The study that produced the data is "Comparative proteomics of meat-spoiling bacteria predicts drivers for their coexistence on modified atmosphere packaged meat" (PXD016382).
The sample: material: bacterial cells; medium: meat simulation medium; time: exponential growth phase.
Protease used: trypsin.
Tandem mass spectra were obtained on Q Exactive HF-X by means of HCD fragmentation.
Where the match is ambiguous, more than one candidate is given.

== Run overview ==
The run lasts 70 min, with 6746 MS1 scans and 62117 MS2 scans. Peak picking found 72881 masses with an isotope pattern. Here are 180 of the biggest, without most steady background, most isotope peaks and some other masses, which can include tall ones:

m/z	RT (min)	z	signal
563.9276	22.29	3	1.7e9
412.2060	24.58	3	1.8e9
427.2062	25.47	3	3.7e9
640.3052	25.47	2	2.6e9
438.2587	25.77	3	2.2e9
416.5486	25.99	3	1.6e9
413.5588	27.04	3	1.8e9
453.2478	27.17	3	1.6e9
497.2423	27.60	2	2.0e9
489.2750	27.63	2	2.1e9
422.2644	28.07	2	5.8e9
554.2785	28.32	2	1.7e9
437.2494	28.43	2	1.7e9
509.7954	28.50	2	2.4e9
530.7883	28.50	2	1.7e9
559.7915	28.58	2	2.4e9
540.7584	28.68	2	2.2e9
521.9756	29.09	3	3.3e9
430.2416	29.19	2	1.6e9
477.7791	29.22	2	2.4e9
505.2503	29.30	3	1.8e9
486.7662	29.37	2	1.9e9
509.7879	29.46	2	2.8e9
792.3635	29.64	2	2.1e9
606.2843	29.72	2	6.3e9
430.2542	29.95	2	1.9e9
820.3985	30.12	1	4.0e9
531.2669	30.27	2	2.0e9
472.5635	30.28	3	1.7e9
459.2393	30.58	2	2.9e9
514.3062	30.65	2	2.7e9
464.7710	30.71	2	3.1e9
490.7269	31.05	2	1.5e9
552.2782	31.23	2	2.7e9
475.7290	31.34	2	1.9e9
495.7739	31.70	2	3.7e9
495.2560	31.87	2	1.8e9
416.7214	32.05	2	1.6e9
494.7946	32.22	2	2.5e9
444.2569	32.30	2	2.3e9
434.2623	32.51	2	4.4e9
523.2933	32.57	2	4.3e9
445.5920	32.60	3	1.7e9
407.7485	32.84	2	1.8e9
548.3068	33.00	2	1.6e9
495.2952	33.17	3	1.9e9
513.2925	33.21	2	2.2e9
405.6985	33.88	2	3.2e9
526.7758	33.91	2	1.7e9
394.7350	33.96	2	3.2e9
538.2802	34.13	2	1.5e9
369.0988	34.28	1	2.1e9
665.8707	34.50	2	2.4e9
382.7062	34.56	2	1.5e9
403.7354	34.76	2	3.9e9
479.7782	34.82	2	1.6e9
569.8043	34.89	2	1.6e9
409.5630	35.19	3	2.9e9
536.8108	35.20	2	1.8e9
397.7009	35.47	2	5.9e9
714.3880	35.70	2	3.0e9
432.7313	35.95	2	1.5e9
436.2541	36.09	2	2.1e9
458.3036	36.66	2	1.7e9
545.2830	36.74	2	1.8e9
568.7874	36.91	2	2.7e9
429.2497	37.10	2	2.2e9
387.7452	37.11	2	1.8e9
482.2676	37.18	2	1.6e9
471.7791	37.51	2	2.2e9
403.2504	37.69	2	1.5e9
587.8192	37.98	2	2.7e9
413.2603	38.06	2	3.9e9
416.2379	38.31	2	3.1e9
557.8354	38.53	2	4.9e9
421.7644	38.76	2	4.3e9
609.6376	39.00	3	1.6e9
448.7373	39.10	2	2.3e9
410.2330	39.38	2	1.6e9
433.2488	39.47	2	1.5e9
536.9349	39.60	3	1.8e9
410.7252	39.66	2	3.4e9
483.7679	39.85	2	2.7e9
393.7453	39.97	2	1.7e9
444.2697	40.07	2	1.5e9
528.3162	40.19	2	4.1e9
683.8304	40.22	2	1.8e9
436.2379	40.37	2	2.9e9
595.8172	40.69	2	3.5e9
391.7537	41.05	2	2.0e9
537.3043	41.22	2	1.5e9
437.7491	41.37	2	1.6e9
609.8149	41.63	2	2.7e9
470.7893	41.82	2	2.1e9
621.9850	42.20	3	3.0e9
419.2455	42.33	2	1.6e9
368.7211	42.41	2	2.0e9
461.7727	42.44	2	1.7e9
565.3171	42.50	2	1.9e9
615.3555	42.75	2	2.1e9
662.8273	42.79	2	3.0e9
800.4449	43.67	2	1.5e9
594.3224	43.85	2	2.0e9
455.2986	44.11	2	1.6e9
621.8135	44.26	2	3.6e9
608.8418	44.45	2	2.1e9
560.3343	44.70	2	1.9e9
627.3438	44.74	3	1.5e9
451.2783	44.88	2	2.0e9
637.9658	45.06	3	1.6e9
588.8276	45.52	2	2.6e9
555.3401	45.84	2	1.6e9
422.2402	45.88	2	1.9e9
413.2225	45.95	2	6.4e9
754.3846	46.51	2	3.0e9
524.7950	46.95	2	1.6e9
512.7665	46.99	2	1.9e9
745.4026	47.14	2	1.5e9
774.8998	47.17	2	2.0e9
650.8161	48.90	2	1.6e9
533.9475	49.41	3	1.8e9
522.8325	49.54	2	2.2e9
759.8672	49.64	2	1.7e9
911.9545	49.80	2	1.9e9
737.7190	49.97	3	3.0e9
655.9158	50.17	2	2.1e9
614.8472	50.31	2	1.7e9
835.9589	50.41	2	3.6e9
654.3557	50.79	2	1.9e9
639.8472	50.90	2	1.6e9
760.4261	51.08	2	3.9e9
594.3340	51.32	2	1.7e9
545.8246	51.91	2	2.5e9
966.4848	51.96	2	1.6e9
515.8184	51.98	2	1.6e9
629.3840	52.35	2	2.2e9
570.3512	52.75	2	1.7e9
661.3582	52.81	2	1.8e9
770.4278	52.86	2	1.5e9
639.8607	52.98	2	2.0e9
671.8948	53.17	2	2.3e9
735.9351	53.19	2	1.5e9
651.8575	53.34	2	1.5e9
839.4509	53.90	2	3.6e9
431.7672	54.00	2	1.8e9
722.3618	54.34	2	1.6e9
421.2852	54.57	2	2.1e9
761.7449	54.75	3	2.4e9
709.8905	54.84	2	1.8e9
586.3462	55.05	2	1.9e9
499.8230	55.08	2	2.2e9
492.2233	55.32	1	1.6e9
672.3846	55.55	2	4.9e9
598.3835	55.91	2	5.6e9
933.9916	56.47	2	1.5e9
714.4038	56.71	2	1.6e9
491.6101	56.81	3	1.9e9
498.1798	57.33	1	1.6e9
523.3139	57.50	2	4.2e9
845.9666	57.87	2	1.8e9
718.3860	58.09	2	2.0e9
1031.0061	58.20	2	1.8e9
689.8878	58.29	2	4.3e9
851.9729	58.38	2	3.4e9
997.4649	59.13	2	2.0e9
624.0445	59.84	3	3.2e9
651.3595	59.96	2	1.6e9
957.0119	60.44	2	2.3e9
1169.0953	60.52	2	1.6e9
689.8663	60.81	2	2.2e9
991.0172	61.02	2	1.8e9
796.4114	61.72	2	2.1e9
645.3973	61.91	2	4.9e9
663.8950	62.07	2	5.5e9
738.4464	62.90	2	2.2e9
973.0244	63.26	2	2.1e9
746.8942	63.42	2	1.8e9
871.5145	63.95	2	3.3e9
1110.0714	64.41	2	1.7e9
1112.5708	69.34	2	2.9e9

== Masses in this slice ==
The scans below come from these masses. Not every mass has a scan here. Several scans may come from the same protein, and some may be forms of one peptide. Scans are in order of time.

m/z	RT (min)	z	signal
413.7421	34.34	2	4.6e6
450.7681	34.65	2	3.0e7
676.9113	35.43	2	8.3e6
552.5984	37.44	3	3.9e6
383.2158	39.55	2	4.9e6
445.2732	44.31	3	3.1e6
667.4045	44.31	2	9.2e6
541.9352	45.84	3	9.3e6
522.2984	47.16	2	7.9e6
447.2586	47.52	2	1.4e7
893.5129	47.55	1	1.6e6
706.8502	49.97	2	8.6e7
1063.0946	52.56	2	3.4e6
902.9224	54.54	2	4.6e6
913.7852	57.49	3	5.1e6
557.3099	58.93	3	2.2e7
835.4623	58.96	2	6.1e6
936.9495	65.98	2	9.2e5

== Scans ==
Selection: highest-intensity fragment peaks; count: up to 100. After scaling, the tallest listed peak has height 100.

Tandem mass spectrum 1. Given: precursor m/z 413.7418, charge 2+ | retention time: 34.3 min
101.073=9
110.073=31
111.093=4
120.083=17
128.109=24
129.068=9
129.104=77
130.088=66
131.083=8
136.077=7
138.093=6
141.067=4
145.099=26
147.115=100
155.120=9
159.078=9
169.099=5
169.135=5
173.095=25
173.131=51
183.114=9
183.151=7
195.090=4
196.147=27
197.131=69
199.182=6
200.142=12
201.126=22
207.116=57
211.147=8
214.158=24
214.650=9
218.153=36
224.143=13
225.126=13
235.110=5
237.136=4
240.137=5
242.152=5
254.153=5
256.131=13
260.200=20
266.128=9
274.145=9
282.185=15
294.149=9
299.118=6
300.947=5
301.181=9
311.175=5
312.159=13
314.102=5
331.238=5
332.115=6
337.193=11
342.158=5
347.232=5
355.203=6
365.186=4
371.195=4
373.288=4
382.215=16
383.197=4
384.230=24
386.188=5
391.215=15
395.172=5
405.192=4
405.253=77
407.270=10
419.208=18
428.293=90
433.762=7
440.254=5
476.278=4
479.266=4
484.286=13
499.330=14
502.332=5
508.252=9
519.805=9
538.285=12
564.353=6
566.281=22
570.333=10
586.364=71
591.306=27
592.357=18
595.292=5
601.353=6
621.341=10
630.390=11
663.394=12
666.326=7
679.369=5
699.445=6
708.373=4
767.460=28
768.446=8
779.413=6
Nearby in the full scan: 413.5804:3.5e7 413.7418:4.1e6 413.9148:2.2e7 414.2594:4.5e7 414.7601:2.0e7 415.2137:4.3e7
Ranked matches: no peptide assigned

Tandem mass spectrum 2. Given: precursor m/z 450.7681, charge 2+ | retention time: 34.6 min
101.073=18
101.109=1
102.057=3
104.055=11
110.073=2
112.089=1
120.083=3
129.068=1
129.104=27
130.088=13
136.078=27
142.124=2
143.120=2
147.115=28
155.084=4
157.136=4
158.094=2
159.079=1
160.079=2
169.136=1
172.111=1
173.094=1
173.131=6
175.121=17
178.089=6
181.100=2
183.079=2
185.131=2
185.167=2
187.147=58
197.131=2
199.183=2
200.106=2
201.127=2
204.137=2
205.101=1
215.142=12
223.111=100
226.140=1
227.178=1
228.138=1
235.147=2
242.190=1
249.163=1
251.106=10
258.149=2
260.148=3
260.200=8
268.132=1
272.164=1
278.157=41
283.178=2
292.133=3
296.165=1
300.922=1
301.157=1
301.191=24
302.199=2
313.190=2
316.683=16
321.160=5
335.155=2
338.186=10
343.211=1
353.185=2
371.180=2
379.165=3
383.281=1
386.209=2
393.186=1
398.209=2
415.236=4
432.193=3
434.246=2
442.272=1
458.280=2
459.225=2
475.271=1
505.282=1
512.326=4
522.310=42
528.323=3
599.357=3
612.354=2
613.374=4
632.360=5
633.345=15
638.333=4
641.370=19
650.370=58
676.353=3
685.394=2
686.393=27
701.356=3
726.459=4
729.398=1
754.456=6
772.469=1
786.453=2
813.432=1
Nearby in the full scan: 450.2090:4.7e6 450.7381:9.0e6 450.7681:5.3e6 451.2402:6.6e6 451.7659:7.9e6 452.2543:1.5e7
Ranked matches:
  TLSALNPGK	0.99
Source protein: LLM class flavin-dependent oxidoreductase (CKN69_04620, A0A2R8A434)
Peak assignments: 101.109 -> immonium K | 129.104 -> y1-H2O | 130.088 -> y1-NH3 | 147.115 -> y1 | 187.147 -> a2 | 197.131 -> b2-H2O | 204.137 -> y2 | 215.142 -> b2 | 272.164 -> internal LSA | 283.178 -> y3-H2O | 301.191 -> y3 | 386.209 -> internal SALN | 398.209 -> y4-NH3 | 415.236 -> y4 | 528.323 -> y5 | 599.357 -> y6 | 686.393 -> y7

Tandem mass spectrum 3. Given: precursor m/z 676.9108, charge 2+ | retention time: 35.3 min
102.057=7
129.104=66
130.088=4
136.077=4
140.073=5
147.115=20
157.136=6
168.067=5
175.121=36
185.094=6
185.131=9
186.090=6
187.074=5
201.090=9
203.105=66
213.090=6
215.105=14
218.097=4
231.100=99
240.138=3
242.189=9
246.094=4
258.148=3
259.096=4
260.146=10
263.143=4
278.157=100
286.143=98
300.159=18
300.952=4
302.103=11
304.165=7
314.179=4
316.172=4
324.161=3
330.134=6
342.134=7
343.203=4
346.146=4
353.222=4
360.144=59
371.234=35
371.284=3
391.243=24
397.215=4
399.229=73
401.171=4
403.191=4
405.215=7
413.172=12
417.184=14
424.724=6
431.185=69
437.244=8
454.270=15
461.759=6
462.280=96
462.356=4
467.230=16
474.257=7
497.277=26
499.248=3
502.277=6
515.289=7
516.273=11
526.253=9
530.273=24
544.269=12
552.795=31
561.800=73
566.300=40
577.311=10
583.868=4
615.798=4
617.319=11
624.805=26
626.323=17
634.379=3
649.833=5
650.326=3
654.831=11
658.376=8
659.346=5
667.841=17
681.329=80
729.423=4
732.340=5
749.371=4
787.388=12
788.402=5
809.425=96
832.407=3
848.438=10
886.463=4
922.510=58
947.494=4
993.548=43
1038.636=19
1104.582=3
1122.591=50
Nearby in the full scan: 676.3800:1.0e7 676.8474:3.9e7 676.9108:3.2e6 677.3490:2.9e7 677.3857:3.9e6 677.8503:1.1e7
Ranked matches: not identified

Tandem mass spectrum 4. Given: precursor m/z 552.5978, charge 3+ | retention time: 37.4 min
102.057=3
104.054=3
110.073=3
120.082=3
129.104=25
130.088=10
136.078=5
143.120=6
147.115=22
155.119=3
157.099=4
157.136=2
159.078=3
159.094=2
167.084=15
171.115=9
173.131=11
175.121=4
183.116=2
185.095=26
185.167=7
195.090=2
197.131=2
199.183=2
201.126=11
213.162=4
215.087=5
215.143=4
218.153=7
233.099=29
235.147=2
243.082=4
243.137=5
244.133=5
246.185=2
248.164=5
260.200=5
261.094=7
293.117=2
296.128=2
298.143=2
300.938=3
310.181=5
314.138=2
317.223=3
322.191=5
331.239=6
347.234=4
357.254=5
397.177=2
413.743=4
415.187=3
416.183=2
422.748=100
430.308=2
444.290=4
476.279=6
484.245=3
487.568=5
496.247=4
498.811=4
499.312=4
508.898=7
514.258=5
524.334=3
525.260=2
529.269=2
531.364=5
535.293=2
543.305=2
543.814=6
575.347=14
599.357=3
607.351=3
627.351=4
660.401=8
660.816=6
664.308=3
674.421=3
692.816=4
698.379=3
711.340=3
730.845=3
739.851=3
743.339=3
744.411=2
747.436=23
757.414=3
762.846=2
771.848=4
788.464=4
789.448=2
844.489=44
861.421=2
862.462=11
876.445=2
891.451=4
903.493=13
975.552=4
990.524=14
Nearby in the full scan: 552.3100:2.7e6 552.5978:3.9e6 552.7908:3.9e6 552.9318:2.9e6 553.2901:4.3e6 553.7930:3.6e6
Ranked matches:
  LGTGGTMM(+15.99)M(+15.99)HYSPLK	0.50
  LGTGGTM(+15.99)MM(+15.99)HYSPLK	0.35
Source protein: LLM class flavin-dependent oxidoreductase (CKN69_04620, A0A2R8A434)
Peak assignments (first sequence): 104.054 -> immonium M | 110.073 -> immonium H | 129.104 -> y1-H2O | 130.088 -> y1-NH3 | 136.078 -> immonium Y | 143.120 -> a2 | 147.115 -> y1 | 171.115 -> b2 | 260.200 -> y2 | 357.254 -> y3 | 444.290 -> y4 | 607.351 -> y5 | 660.816 -> y12-CH4SO²⁺ | 664.308 -> y11²⁺ | 692.816 -> y12²⁺ | 711.340 -> y13-CH4SO²⁺ | 739.851 -> y14-CH4SO²⁺ | 743.339 -> y13²⁺ | 744.411 -> y6 | 762.846 -> y14-H2O²⁺ | 771.848 -> y14²⁺ | 891.451 -> y7
Further peaks fit a co-eluting peptide: LSDNVVEVTK [z=2] - 201.126 -> b2 | 248.164 -> y2 | 347.234 -> y3 | 476.279 -> y4 | 529.269 -> b5 | 575.347 -> y5 | 674.421 -> y6 | 788.464 -> y7 | 903.493 -> y8 | 990.524 -> y9

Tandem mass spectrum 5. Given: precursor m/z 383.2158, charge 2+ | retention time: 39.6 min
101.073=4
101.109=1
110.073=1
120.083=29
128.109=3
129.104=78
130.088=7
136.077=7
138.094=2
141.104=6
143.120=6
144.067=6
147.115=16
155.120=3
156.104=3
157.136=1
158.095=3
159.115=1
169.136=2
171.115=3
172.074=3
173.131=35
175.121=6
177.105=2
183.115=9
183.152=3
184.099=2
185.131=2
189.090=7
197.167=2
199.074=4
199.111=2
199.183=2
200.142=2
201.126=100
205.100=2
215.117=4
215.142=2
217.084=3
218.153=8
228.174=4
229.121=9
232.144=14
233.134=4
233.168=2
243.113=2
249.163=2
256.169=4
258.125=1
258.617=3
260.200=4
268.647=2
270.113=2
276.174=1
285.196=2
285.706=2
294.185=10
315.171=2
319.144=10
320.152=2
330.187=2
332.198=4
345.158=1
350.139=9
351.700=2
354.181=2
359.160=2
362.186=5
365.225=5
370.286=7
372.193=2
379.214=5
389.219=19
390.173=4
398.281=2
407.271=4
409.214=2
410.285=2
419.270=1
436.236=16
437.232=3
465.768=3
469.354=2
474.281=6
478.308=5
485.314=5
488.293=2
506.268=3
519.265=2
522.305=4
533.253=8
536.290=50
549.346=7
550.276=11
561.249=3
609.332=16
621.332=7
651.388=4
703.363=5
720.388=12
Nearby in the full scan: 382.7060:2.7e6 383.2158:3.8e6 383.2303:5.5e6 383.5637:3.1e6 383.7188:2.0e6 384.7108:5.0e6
Ranked matches:
  DTAAFLK	0.90
Source protein: Aggregation substance Asa1/PrgB (C122C_1773, A0ABM9V932, Leuconostoc gasicomitatum)
Peak assignments: 101.109 -> immonium K | 120.083 -> immonium F | 129.104 -> y1-H2O | 130.088 -> y1-NH3 | 147.115 -> y1 | 189.090 -> a2 | 199.074 -> b2-H2O | 217.084 -> b2 | 260.200 -> y2 | 270.113 -> b3-H2O | 359.160 -> b4 | 407.271 -> y3 | 478.308 -> y4 | 549.346 -> y5
Further peaks fit a co-eluting peptide: TVKVGINGFGR [z=3] - 175.121 -> y1 | 201.126 -> b2 | 232.144 -> y2 | 379.214 -> y3 | 436.236 -> y4 | 485.314 -> b5 | 550.276 -> y5 | 720.388 -> y7

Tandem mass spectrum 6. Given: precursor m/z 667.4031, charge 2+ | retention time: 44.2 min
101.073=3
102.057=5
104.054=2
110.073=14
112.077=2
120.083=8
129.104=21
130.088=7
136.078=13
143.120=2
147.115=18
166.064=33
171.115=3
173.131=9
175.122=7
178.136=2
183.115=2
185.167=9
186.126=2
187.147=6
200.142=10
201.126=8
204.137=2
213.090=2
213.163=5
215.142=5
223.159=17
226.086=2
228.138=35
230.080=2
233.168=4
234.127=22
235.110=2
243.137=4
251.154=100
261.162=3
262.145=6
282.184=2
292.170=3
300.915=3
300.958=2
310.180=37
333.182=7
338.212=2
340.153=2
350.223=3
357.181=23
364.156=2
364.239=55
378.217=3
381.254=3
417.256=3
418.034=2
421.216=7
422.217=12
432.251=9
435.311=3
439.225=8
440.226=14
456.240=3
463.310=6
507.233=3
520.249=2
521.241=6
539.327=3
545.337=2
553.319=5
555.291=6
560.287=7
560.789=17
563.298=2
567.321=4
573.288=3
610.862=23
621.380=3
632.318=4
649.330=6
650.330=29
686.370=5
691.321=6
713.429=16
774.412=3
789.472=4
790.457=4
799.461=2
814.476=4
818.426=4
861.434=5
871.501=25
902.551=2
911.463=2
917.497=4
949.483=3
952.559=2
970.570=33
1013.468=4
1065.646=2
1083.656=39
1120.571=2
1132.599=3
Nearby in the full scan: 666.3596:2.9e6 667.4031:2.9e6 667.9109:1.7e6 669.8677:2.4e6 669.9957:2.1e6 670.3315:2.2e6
Ranked matches:
  IHLVGTPAIVADK	0.99
Source protein: LLM class flavin-dependent oxidoreductase (CKN69_04620, A0A2R8A434)
Peak assignments: 110.073 -> immonium H | 129.104 -> y1-H2O | 130.088 -> y1-NH3 | 143.120 -> internal VA-CO | 147.115 -> y1 | 171.115 -> internal VA | 185.167 -> internal LV-CO | 213.163 -> internal LV | 223.159 -> a2 | 251.154 -> b2 | 262.145 -> y2 | 282.184 -> internal PAI | 333.182 -> y3 | 350.223 -> internal HLV | 364.239 -> b3 | 381.254 -> internal PAIV | 432.251 -> y4 | 435.311 -> a4 | 463.310 -> b4 | 545.337 -> y5 | 567.321 -> internal PAIVAD | 610.862 -> y12²⁺ | 621.380 -> b6 | 713.429 -> y7 | 789.472 -> b8 | 814.476 -> y8 | 871.501 -> y9 | 902.551 -> b9 | 952.559 -> y10-H2O | 970.570 -> y10 | 1065.646 -> y11-H2O | 1083.656 -> y11

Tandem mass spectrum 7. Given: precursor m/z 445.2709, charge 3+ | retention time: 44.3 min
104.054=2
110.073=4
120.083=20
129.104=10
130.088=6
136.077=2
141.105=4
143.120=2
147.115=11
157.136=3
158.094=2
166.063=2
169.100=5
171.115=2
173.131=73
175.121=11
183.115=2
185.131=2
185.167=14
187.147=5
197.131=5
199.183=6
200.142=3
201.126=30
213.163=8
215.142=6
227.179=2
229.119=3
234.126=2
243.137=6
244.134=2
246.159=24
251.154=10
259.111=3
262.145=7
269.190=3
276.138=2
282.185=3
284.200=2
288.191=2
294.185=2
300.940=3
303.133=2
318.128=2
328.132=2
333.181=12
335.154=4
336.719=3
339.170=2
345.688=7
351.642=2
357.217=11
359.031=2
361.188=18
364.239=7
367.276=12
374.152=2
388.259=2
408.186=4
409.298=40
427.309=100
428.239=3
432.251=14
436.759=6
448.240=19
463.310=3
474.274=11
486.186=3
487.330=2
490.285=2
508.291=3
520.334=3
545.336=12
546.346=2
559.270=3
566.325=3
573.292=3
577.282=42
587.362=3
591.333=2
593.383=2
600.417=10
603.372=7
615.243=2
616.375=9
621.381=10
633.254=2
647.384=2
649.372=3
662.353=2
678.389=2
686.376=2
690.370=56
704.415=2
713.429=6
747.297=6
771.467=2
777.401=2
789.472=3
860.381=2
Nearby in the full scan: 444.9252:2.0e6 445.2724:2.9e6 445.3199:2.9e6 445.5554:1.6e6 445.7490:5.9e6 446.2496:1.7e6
The same neutral mass as scan 6, at another charge and at about the same time. Shared peaks include that scan's b6, b8, y1, y2, y3, y4, y5 and y7.
Ranked matches:
  IHLVGTPAIVADK	0.99
Source protein: LLM class flavin-dependent oxidoreductase (CKN69_04620, A0A2R8A434)
Peak assignments: 110.073 -> immonium H | 129.104 -> y1-H2O | 130.088 -> y1-NH3 | 147.115 -> y1 | 244.134 -> y2-H2O | 251.154 -> b2 | 262.145 -> y2 | 333.181 -> y3 | 357.217 -> y7²⁺ | 364.239 -> b3 | 432.251 -> y4 | 463.310 -> b4 | 520.334 -> b5 | 545.336 -> y5 | 593.383 -> a6 | 603.372 -> b6-H2O | 616.375 -> y6 | 621.381 -> b6 | 713.429 -> y7 | 771.467 -> b8-H2O | 789.472 -> b8

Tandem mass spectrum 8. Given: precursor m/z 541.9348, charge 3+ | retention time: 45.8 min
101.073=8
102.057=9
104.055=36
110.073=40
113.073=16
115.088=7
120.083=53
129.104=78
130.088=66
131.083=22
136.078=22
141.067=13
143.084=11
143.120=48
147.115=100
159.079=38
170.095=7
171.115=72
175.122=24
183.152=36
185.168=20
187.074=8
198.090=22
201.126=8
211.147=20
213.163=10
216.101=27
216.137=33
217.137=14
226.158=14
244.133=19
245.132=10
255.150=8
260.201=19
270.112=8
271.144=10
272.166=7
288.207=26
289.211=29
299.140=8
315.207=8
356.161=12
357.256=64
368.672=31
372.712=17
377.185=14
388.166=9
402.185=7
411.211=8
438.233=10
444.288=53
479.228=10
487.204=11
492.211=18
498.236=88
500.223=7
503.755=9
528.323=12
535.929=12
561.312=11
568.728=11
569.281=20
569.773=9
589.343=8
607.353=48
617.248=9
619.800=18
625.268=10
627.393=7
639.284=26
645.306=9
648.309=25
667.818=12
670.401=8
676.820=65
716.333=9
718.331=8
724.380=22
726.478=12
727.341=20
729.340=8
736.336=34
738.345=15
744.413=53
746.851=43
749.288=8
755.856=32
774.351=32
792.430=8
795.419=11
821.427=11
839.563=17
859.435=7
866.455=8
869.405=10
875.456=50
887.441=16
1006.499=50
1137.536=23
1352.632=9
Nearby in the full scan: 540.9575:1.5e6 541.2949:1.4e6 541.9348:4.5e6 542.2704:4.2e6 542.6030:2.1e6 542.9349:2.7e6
Ranked matches:
  LGTGGTMMMHYSPLK	0.99
Source protein: LLM class flavin-dependent oxidoreductase (CKN69_04620, A0A2R8A434)
Peak assignments: 104.055 -> immonium M | 110.073 -> immonium H | 129.104 -> y1-H2O | 130.088 -> y1-NH3 | 131.083 -> internal GT-CO | 136.078 -> immonium Y | 141.067 -> internal GT-H2O | 143.120 -> a2 | 147.115 -> y1 | 159.079 -> internal GT | 171.115 -> b2 | 183.152 -> internal PL-CO | 198.090 -> internal GTG-H2O | 211.147 -> internal PL | 216.101 -> internal GTG | 260.201 -> y2 | 272.166 -> b3 | 357.256 -> y3 | 372.712 -> y6²⁺ | 388.166 -> internal HYS | 438.233 -> y7²⁺ | 444.288 -> y4 | 500.223 -> b10-H2O²⁺ | 503.755 -> y8²⁺ | 535.929 -> parent-H2O³⁺ | 569.281 -> y9²⁺ | 589.343 -> y5-H2O | 607.353 -> y5 | 619.800 -> y10²⁺ | 625.268 -> b12-H2O²⁺ | 648.309 -> y11²⁺ | 667.818 -> y12-H2O²⁺ | 676.820 -> y12²⁺ | 727.341 -> y13²⁺ | 744.413 -> y6 | 746.851 -> y14-H2O²⁺ | 755.856 -> y14²⁺ | 875.456 -> y7 | 1006.499 -> y8 | 1137.536 -> y9 | 1352.632 -> y12

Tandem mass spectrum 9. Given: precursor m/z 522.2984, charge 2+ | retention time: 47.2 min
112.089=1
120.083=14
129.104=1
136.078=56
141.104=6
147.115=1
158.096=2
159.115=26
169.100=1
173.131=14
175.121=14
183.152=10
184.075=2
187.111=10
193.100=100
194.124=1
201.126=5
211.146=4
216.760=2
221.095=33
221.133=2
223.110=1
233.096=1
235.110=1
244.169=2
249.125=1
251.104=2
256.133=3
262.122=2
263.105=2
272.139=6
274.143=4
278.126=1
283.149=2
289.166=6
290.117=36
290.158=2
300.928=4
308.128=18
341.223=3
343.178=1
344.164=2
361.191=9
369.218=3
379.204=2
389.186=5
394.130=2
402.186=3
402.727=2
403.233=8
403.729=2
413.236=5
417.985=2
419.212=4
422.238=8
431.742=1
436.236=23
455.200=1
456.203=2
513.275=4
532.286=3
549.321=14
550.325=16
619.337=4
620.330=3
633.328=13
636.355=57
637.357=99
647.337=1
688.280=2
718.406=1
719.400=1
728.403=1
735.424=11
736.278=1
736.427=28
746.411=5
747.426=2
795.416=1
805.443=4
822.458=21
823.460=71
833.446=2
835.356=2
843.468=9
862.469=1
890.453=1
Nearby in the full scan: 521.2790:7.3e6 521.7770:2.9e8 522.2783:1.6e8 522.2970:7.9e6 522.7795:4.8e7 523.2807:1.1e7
Ranked matches:
  SLPLTELDR	0.75
Source protein: LLM class flavin-dependent oxidoreductase (CKN69_04620, A0A2R8A434), if the peptide is right
Peak assignments: 112.089 -> immonium R-NH3 | 158.096 -> y1-NH3 | 173.131 -> a2 | 175.121 -> y1 | 201.126 -> b2 | 272.139 -> y2-H2O | 403.233 -> y3 | 413.236 -> y7-H2O²⁺ | 422.238 -> y7²⁺ | 633.328 -> y5 | 728.403 -> y6-H2O | 736.427 -> b7-H2O | 746.411 -> y6 | 843.468 -> y7
Further peaks fit a co-eluting peptide: GYSVSIFNR [z=2] - 221.095 -> b2 | 289.166 -> y2 | 308.128 -> b3 | 436.236 -> y3 | 549.321 -> y4 | 636.355 -> y5 | 735.424 -> y6 | 822.458 -> y7

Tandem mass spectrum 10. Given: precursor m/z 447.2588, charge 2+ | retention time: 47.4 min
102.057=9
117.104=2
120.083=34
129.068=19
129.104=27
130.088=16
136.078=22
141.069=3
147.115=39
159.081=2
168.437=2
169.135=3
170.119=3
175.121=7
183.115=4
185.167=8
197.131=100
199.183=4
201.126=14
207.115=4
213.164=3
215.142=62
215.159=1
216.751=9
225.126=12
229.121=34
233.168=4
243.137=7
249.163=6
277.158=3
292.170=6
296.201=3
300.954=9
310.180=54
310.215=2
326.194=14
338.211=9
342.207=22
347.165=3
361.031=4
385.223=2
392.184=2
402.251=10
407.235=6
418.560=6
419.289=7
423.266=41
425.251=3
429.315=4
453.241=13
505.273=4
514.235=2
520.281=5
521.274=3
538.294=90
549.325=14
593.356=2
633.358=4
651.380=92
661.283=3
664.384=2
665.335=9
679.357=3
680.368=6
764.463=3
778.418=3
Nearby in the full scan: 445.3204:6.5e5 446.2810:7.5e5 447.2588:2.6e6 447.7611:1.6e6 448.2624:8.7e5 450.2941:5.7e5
Ranked matches:
  EILDLYK	0.98
Source protein: LLM class flavin-dependent oxidoreductase (CKN69_04620, A0A2R8A434)
Peak assignments: 102.057 -> a1 | 129.104 -> y1-H2O | 130.088 -> y1-NH3 | 136.078 -> immonium Y | 147.115 -> y1 | 201.126 -> internal LD-CO | 215.142 -> a2 | 225.126 -> b2-H2O | 229.121 -> internal LD | 243.137 -> b2 | 249.163 -> internal LY-CO | 277.158 -> internal LY | 292.170 -> y2-H2O | 310.180 -> y2 | 326.194 -> y5²⁺ | 338.211 -> b3-H2O | 342.207 -> internal ILD | 392.184 -> internal DLY | 423.266 -> y3 | 453.241 -> b4-H2O | 505.273 -> internal LDLY | 520.281 -> y4-H2O | 538.294 -> y4 | 651.380 -> y5 | 764.463 -> y6

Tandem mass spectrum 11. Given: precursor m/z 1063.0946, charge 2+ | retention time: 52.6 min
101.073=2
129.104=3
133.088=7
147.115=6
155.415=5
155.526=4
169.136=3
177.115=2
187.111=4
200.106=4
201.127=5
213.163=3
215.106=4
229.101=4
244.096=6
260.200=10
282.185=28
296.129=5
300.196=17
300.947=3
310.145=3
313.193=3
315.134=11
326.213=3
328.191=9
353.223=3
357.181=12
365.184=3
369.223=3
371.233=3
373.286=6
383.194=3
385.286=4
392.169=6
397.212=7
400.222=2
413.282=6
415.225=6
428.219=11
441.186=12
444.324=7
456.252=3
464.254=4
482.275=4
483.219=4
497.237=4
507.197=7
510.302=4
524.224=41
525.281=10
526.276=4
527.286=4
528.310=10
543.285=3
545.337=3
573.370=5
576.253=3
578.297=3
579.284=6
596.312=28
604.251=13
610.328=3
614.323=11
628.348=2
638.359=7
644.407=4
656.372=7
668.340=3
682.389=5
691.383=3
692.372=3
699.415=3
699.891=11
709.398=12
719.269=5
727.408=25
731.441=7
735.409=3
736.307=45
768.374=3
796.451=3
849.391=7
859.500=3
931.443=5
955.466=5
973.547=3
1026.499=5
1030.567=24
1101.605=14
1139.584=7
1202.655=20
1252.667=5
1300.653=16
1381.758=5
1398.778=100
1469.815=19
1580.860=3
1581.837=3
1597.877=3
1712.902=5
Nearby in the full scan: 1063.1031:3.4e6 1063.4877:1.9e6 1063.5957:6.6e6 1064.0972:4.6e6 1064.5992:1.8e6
Ranked matches:
  LSVLDQAPVTAGNQSAEAIIK	0.99
Source protein: LLM class flavin-dependent oxidoreductase (CKN69_04620, A0A2R8A434)
Peak assignments: 101.073 -> immonium Q | 129.104 -> y1-H2O | 147.115 -> y1 | 187.111 -> internal SV | 200.106 -> internal QA | 201.127 -> b2 | 213.163 -> internal VL | 244.096 -> internal DQ | 260.200 -> y2 | 282.185 -> b3-H2O | 300.196 -> b3 | 315.134 -> internal DQA | 328.191 -> internal VLD | 357.181 -> internal LDQ | 373.286 -> y3 | 385.286 -> a4 | 413.282 -> b4 | 415.225 -> internal SVLD | 428.219 -> internal LDQA | 444.324 -> y4 | 456.252 -> internal VLDQ | 510.302 -> b5-H2O | 528.310 -> b5 | 573.370 -> y5 | 638.359 -> b6-H2O | 644.407 -> y6 | 656.372 -> b6 | 691.383 -> y14-NH3²⁺ | 699.415 -> a7 | 699.891 -> y14²⁺ | 709.398 -> b7-H2O | 727.408 -> b7 | 731.441 -> y7 | 735.409 -> y15²⁺ | 859.500 -> y8 | 973.547 -> y9 | 1030.567 -> y10 | 1101.605 -> y11 | 1202.655 -> y12 | 1381.758 -> y14-NH3 | 1398.778 -> y14 | 1469.815 -> y15 | 1580.860 -> y16-NH3 | 1597.877 -> y16 | 1712.902 -> y17

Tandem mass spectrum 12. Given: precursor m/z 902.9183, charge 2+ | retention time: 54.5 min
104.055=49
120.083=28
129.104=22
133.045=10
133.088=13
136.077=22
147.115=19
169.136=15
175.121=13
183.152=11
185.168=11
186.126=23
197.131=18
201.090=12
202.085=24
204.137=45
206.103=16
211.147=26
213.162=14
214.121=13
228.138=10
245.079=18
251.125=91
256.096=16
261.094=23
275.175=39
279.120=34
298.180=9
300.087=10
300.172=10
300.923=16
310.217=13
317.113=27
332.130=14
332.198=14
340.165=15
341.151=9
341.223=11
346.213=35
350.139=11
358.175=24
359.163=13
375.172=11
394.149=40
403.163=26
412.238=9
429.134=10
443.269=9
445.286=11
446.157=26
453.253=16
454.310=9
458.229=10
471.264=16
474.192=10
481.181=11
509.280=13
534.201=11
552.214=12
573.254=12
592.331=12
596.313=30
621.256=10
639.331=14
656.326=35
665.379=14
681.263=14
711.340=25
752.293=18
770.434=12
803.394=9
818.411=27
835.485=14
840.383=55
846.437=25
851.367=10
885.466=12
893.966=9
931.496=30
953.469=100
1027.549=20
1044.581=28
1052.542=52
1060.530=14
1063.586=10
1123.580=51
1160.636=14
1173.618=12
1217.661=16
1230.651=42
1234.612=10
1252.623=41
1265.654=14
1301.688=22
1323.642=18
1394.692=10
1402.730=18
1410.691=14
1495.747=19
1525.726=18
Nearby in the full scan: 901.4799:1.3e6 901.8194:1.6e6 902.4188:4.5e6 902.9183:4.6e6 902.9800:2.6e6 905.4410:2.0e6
Ranked matches: unassigned

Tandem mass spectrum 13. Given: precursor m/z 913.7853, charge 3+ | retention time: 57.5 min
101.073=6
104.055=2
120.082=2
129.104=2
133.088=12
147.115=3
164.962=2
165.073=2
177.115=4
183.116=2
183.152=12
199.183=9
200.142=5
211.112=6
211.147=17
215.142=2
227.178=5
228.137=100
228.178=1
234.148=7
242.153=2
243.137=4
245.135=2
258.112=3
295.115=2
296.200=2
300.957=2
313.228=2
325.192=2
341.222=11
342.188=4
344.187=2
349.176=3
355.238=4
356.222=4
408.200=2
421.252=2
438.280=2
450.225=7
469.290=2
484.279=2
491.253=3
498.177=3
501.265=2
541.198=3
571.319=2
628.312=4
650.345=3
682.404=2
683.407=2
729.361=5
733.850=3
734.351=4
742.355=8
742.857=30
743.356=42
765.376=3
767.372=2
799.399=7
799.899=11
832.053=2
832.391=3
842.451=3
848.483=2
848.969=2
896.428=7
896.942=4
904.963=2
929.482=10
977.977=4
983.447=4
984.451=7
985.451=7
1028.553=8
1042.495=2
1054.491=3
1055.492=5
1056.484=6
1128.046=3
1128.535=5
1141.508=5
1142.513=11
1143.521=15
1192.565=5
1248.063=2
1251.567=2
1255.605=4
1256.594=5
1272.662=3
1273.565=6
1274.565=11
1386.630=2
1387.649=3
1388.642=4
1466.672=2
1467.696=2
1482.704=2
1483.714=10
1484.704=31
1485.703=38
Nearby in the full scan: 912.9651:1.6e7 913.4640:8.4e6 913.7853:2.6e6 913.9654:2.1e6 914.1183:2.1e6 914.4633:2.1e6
Ranked matches:
  LLQEGNEYGFDEAMIVSITHSQEK picked at isotope +1	0.90
Source protein: LLM class flavin-dependent oxidoreductase (CKN69_04620, A0A2R8A434)
Peak assignments: 101.073 -> immonium Q | 104.055 -> immonium M | 120.082 -> immonium F | 129.104 -> y1-H2O | 147.115 -> y1 | 199.183 -> a2 | 227.178 -> b2 | 355.238 -> b3 | 484.279 -> b4 | 491.253 -> y4 | 571.319 -> y10²⁺ | 628.312 -> y5 | 729.361 -> y6 | 767.372 -> b7-NH3 | 842.451 -> y7 | 896.428 -> y16²⁺ | 929.482 -> y8 | 977.977 -> y17²⁺ | 1028.553 -> y9 | 1042.495 -> y18²⁺ | 1128.046 -> y20²⁺ | 1192.565 -> y21²⁺ | 1248.063 -> y22-NH3²⁺ | 1256.594 -> y22²⁺ | 1272.662 -> y11 | 1466.672 -> b13

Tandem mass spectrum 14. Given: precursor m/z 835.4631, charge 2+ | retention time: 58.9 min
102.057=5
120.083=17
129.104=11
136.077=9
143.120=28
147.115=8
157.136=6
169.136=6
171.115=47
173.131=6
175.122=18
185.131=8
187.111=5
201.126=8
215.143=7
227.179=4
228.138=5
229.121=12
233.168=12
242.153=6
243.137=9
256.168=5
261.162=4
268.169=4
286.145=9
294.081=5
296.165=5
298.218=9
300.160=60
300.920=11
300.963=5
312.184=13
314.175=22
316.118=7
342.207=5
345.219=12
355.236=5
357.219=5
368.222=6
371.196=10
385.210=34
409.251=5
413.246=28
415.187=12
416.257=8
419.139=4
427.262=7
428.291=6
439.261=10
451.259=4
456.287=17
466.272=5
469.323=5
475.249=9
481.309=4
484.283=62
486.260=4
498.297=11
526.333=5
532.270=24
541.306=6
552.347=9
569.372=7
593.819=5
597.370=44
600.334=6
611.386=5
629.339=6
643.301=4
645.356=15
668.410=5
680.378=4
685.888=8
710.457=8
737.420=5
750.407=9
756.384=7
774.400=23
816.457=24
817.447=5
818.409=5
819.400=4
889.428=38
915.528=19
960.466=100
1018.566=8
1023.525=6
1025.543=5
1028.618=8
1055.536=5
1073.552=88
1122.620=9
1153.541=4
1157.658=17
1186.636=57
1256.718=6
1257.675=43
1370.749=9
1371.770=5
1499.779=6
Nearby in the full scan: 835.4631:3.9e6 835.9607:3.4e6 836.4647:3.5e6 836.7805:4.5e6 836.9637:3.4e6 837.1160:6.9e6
Ranked matches:
  AVELALLADELGYHR	0.99
Source protein: LLM class flavin-dependent oxidoreductase (CKN69_04620, A0A2R8A434)
Peak assignments: 102.057 -> immonium E | 136.077 -> immonium Y | 143.120 -> a2 | 157.136 -> internal LA-CO | 171.115 -> b2 | 175.122 -> y1 | 185.131 -> internal LA | 201.126 -> internal VE-CO | 215.143 -> internal EL-CO | 227.179 -> internal LL | 229.121 -> internal VE | 243.137 -> internal EL | 296.165 -> internal ELA-H2O | 298.218 -> internal LAL | 300.160 -> b3 | 312.184 -> y2 | 314.175 -> internal ELA | 316.118 -> internal ADE | 342.207 -> internal VEL | 413.246 -> b4 | 415.187 -> internal DELG | 427.262 -> internal ELAL | 456.287 -> a5 | 466.272 -> b5-H2O | 475.249 -> y3 | 484.283 -> b5 | 532.270 -> y4 | 569.372 -> a6 | 593.819 -> y10²⁺ | 597.370 -> b6 | 629.339 -> y11²⁺ | 645.356 -> y5 | 685.888 -> y12²⁺ | 710.457 -> b7 | 750.407 -> y13²⁺ | 756.384 -> y6-H2O | 774.400 -> y6 | 889.428 -> y7 | 960.466 -> y8 | 1055.536 -> y9-H2O | 1073.552 -> y9 | 1186.636 -> y10 | 1257.675 -> y11 | 1370.749 -> y12

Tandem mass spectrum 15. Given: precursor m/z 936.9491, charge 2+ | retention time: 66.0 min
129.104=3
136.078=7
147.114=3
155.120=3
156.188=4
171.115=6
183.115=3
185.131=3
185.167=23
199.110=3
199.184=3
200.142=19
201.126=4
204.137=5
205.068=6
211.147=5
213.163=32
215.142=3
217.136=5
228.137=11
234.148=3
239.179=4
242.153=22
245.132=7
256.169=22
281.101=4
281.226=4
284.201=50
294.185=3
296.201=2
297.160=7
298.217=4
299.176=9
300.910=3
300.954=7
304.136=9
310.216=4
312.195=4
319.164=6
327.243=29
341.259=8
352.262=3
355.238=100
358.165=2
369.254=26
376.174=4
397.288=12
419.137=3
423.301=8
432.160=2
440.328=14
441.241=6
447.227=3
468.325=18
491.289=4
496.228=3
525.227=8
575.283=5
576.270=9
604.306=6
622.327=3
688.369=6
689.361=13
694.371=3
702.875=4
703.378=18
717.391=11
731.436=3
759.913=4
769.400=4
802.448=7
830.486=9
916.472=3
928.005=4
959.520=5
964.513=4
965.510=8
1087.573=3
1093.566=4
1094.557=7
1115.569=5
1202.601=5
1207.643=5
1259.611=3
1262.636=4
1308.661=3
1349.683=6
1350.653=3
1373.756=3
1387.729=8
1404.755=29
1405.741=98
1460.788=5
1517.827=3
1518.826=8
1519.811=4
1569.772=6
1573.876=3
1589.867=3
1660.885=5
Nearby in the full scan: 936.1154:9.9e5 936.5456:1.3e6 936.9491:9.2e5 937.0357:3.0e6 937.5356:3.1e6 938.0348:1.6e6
Ranked matches:
  M(+15.99)GVGYSFAQFFMGSLSK	0.90
Source protein: LLM class flavin-dependent oxidoreductase (CKN69_04620, A0A2R8A434)
Peak assignments: 129.104 -> y1-H2O | 136.078 -> immonium Y | 147.114 -> y1 | 205.068 -> b2 | 234.148 -> y2 | 297.160 -> b4-CH4SO | 304.136 -> b3 | 491.289 -> y5 | 622.327 -> y6 | 769.400 -> y7 | 916.472 -> y8 | 1115.569 -> y10 | 1262.636 -> y11 | 1349.683 -> y12 | 1569.772 -> y14

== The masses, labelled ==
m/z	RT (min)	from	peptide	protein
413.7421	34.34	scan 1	unlabelled	-
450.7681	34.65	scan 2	TLSALNPGK	LLM class flavin-dependent oxidoreductase (A0A2R8A434)
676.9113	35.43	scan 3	unlabelled	-
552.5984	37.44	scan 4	LGTGGTMM(+15.99)M(+15.99)HYSPLK (site uncertain)	LLM class flavin-dependent oxidoreductase (A0A2R8A434)
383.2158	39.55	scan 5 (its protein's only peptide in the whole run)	DTAAFLK	Aggregation substance Asa1/PrgB (A0ABM9V932) (rests on one peptide)
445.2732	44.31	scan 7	IHLVGTPAIVADK	LLM class flavin-dependent oxidoreductase (A0A2R8A434)
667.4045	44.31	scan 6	IHLVGTPAIVADK	LLM class flavin-dependent oxidoreductase (A0A2R8A434)
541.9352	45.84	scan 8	LGTGGTMMMHYSPLK	LLM class flavin-dependent oxidoreductase (A0A2R8A434)
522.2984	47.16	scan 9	SLPLTELDR (uncertain)	LLM class flavin-dependent oxidoreductase (A0A2R8A434), if the peptide is right
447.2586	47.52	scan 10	EILDLYK	LLM class flavin-dependent oxidoreductase (A0A2R8A434)
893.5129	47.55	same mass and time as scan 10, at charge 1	EILDLYK	LLM class flavin-dependent oxidoreductase (A0A2R8A434)
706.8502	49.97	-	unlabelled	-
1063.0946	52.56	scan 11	LSVLDQAPVTAGNQSAEAIIK	LLM class flavin-dependent oxidoreductase (A0A2R8A434)
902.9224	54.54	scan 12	unlabelled	-
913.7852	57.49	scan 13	LLQEGNEYGFDEAMIVSITHSQEK picked at isotope +1	LLM class flavin-dependent oxidoreductase (A0A2R8A434)
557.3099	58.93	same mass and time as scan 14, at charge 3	AVELALLADELGYHR	LLM class flavin-dependent oxidoreductase (A0A2R8A434)
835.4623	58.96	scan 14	AVELALLADELGYHR	LLM class flavin-dependent oxidoreductase (A0A2R8A434)
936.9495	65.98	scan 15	M(+15.99)GVGYSFAQFFMGSLSK	LLM class flavin-dependent oxidoreductase (A0A2R8A434)

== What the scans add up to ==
- Scans 2, 4, 6, 7, 8, 10, 11, 13, 14 and 15: 8 peptides of LLM class flavin-dependent oxidoreductase (CKN69_04620, A0A2R8A434). These scans cover residues 3-38, 71-85, 92-100, 182-205 and 281-317 of its 330 residues. Scan 9 may belong here too.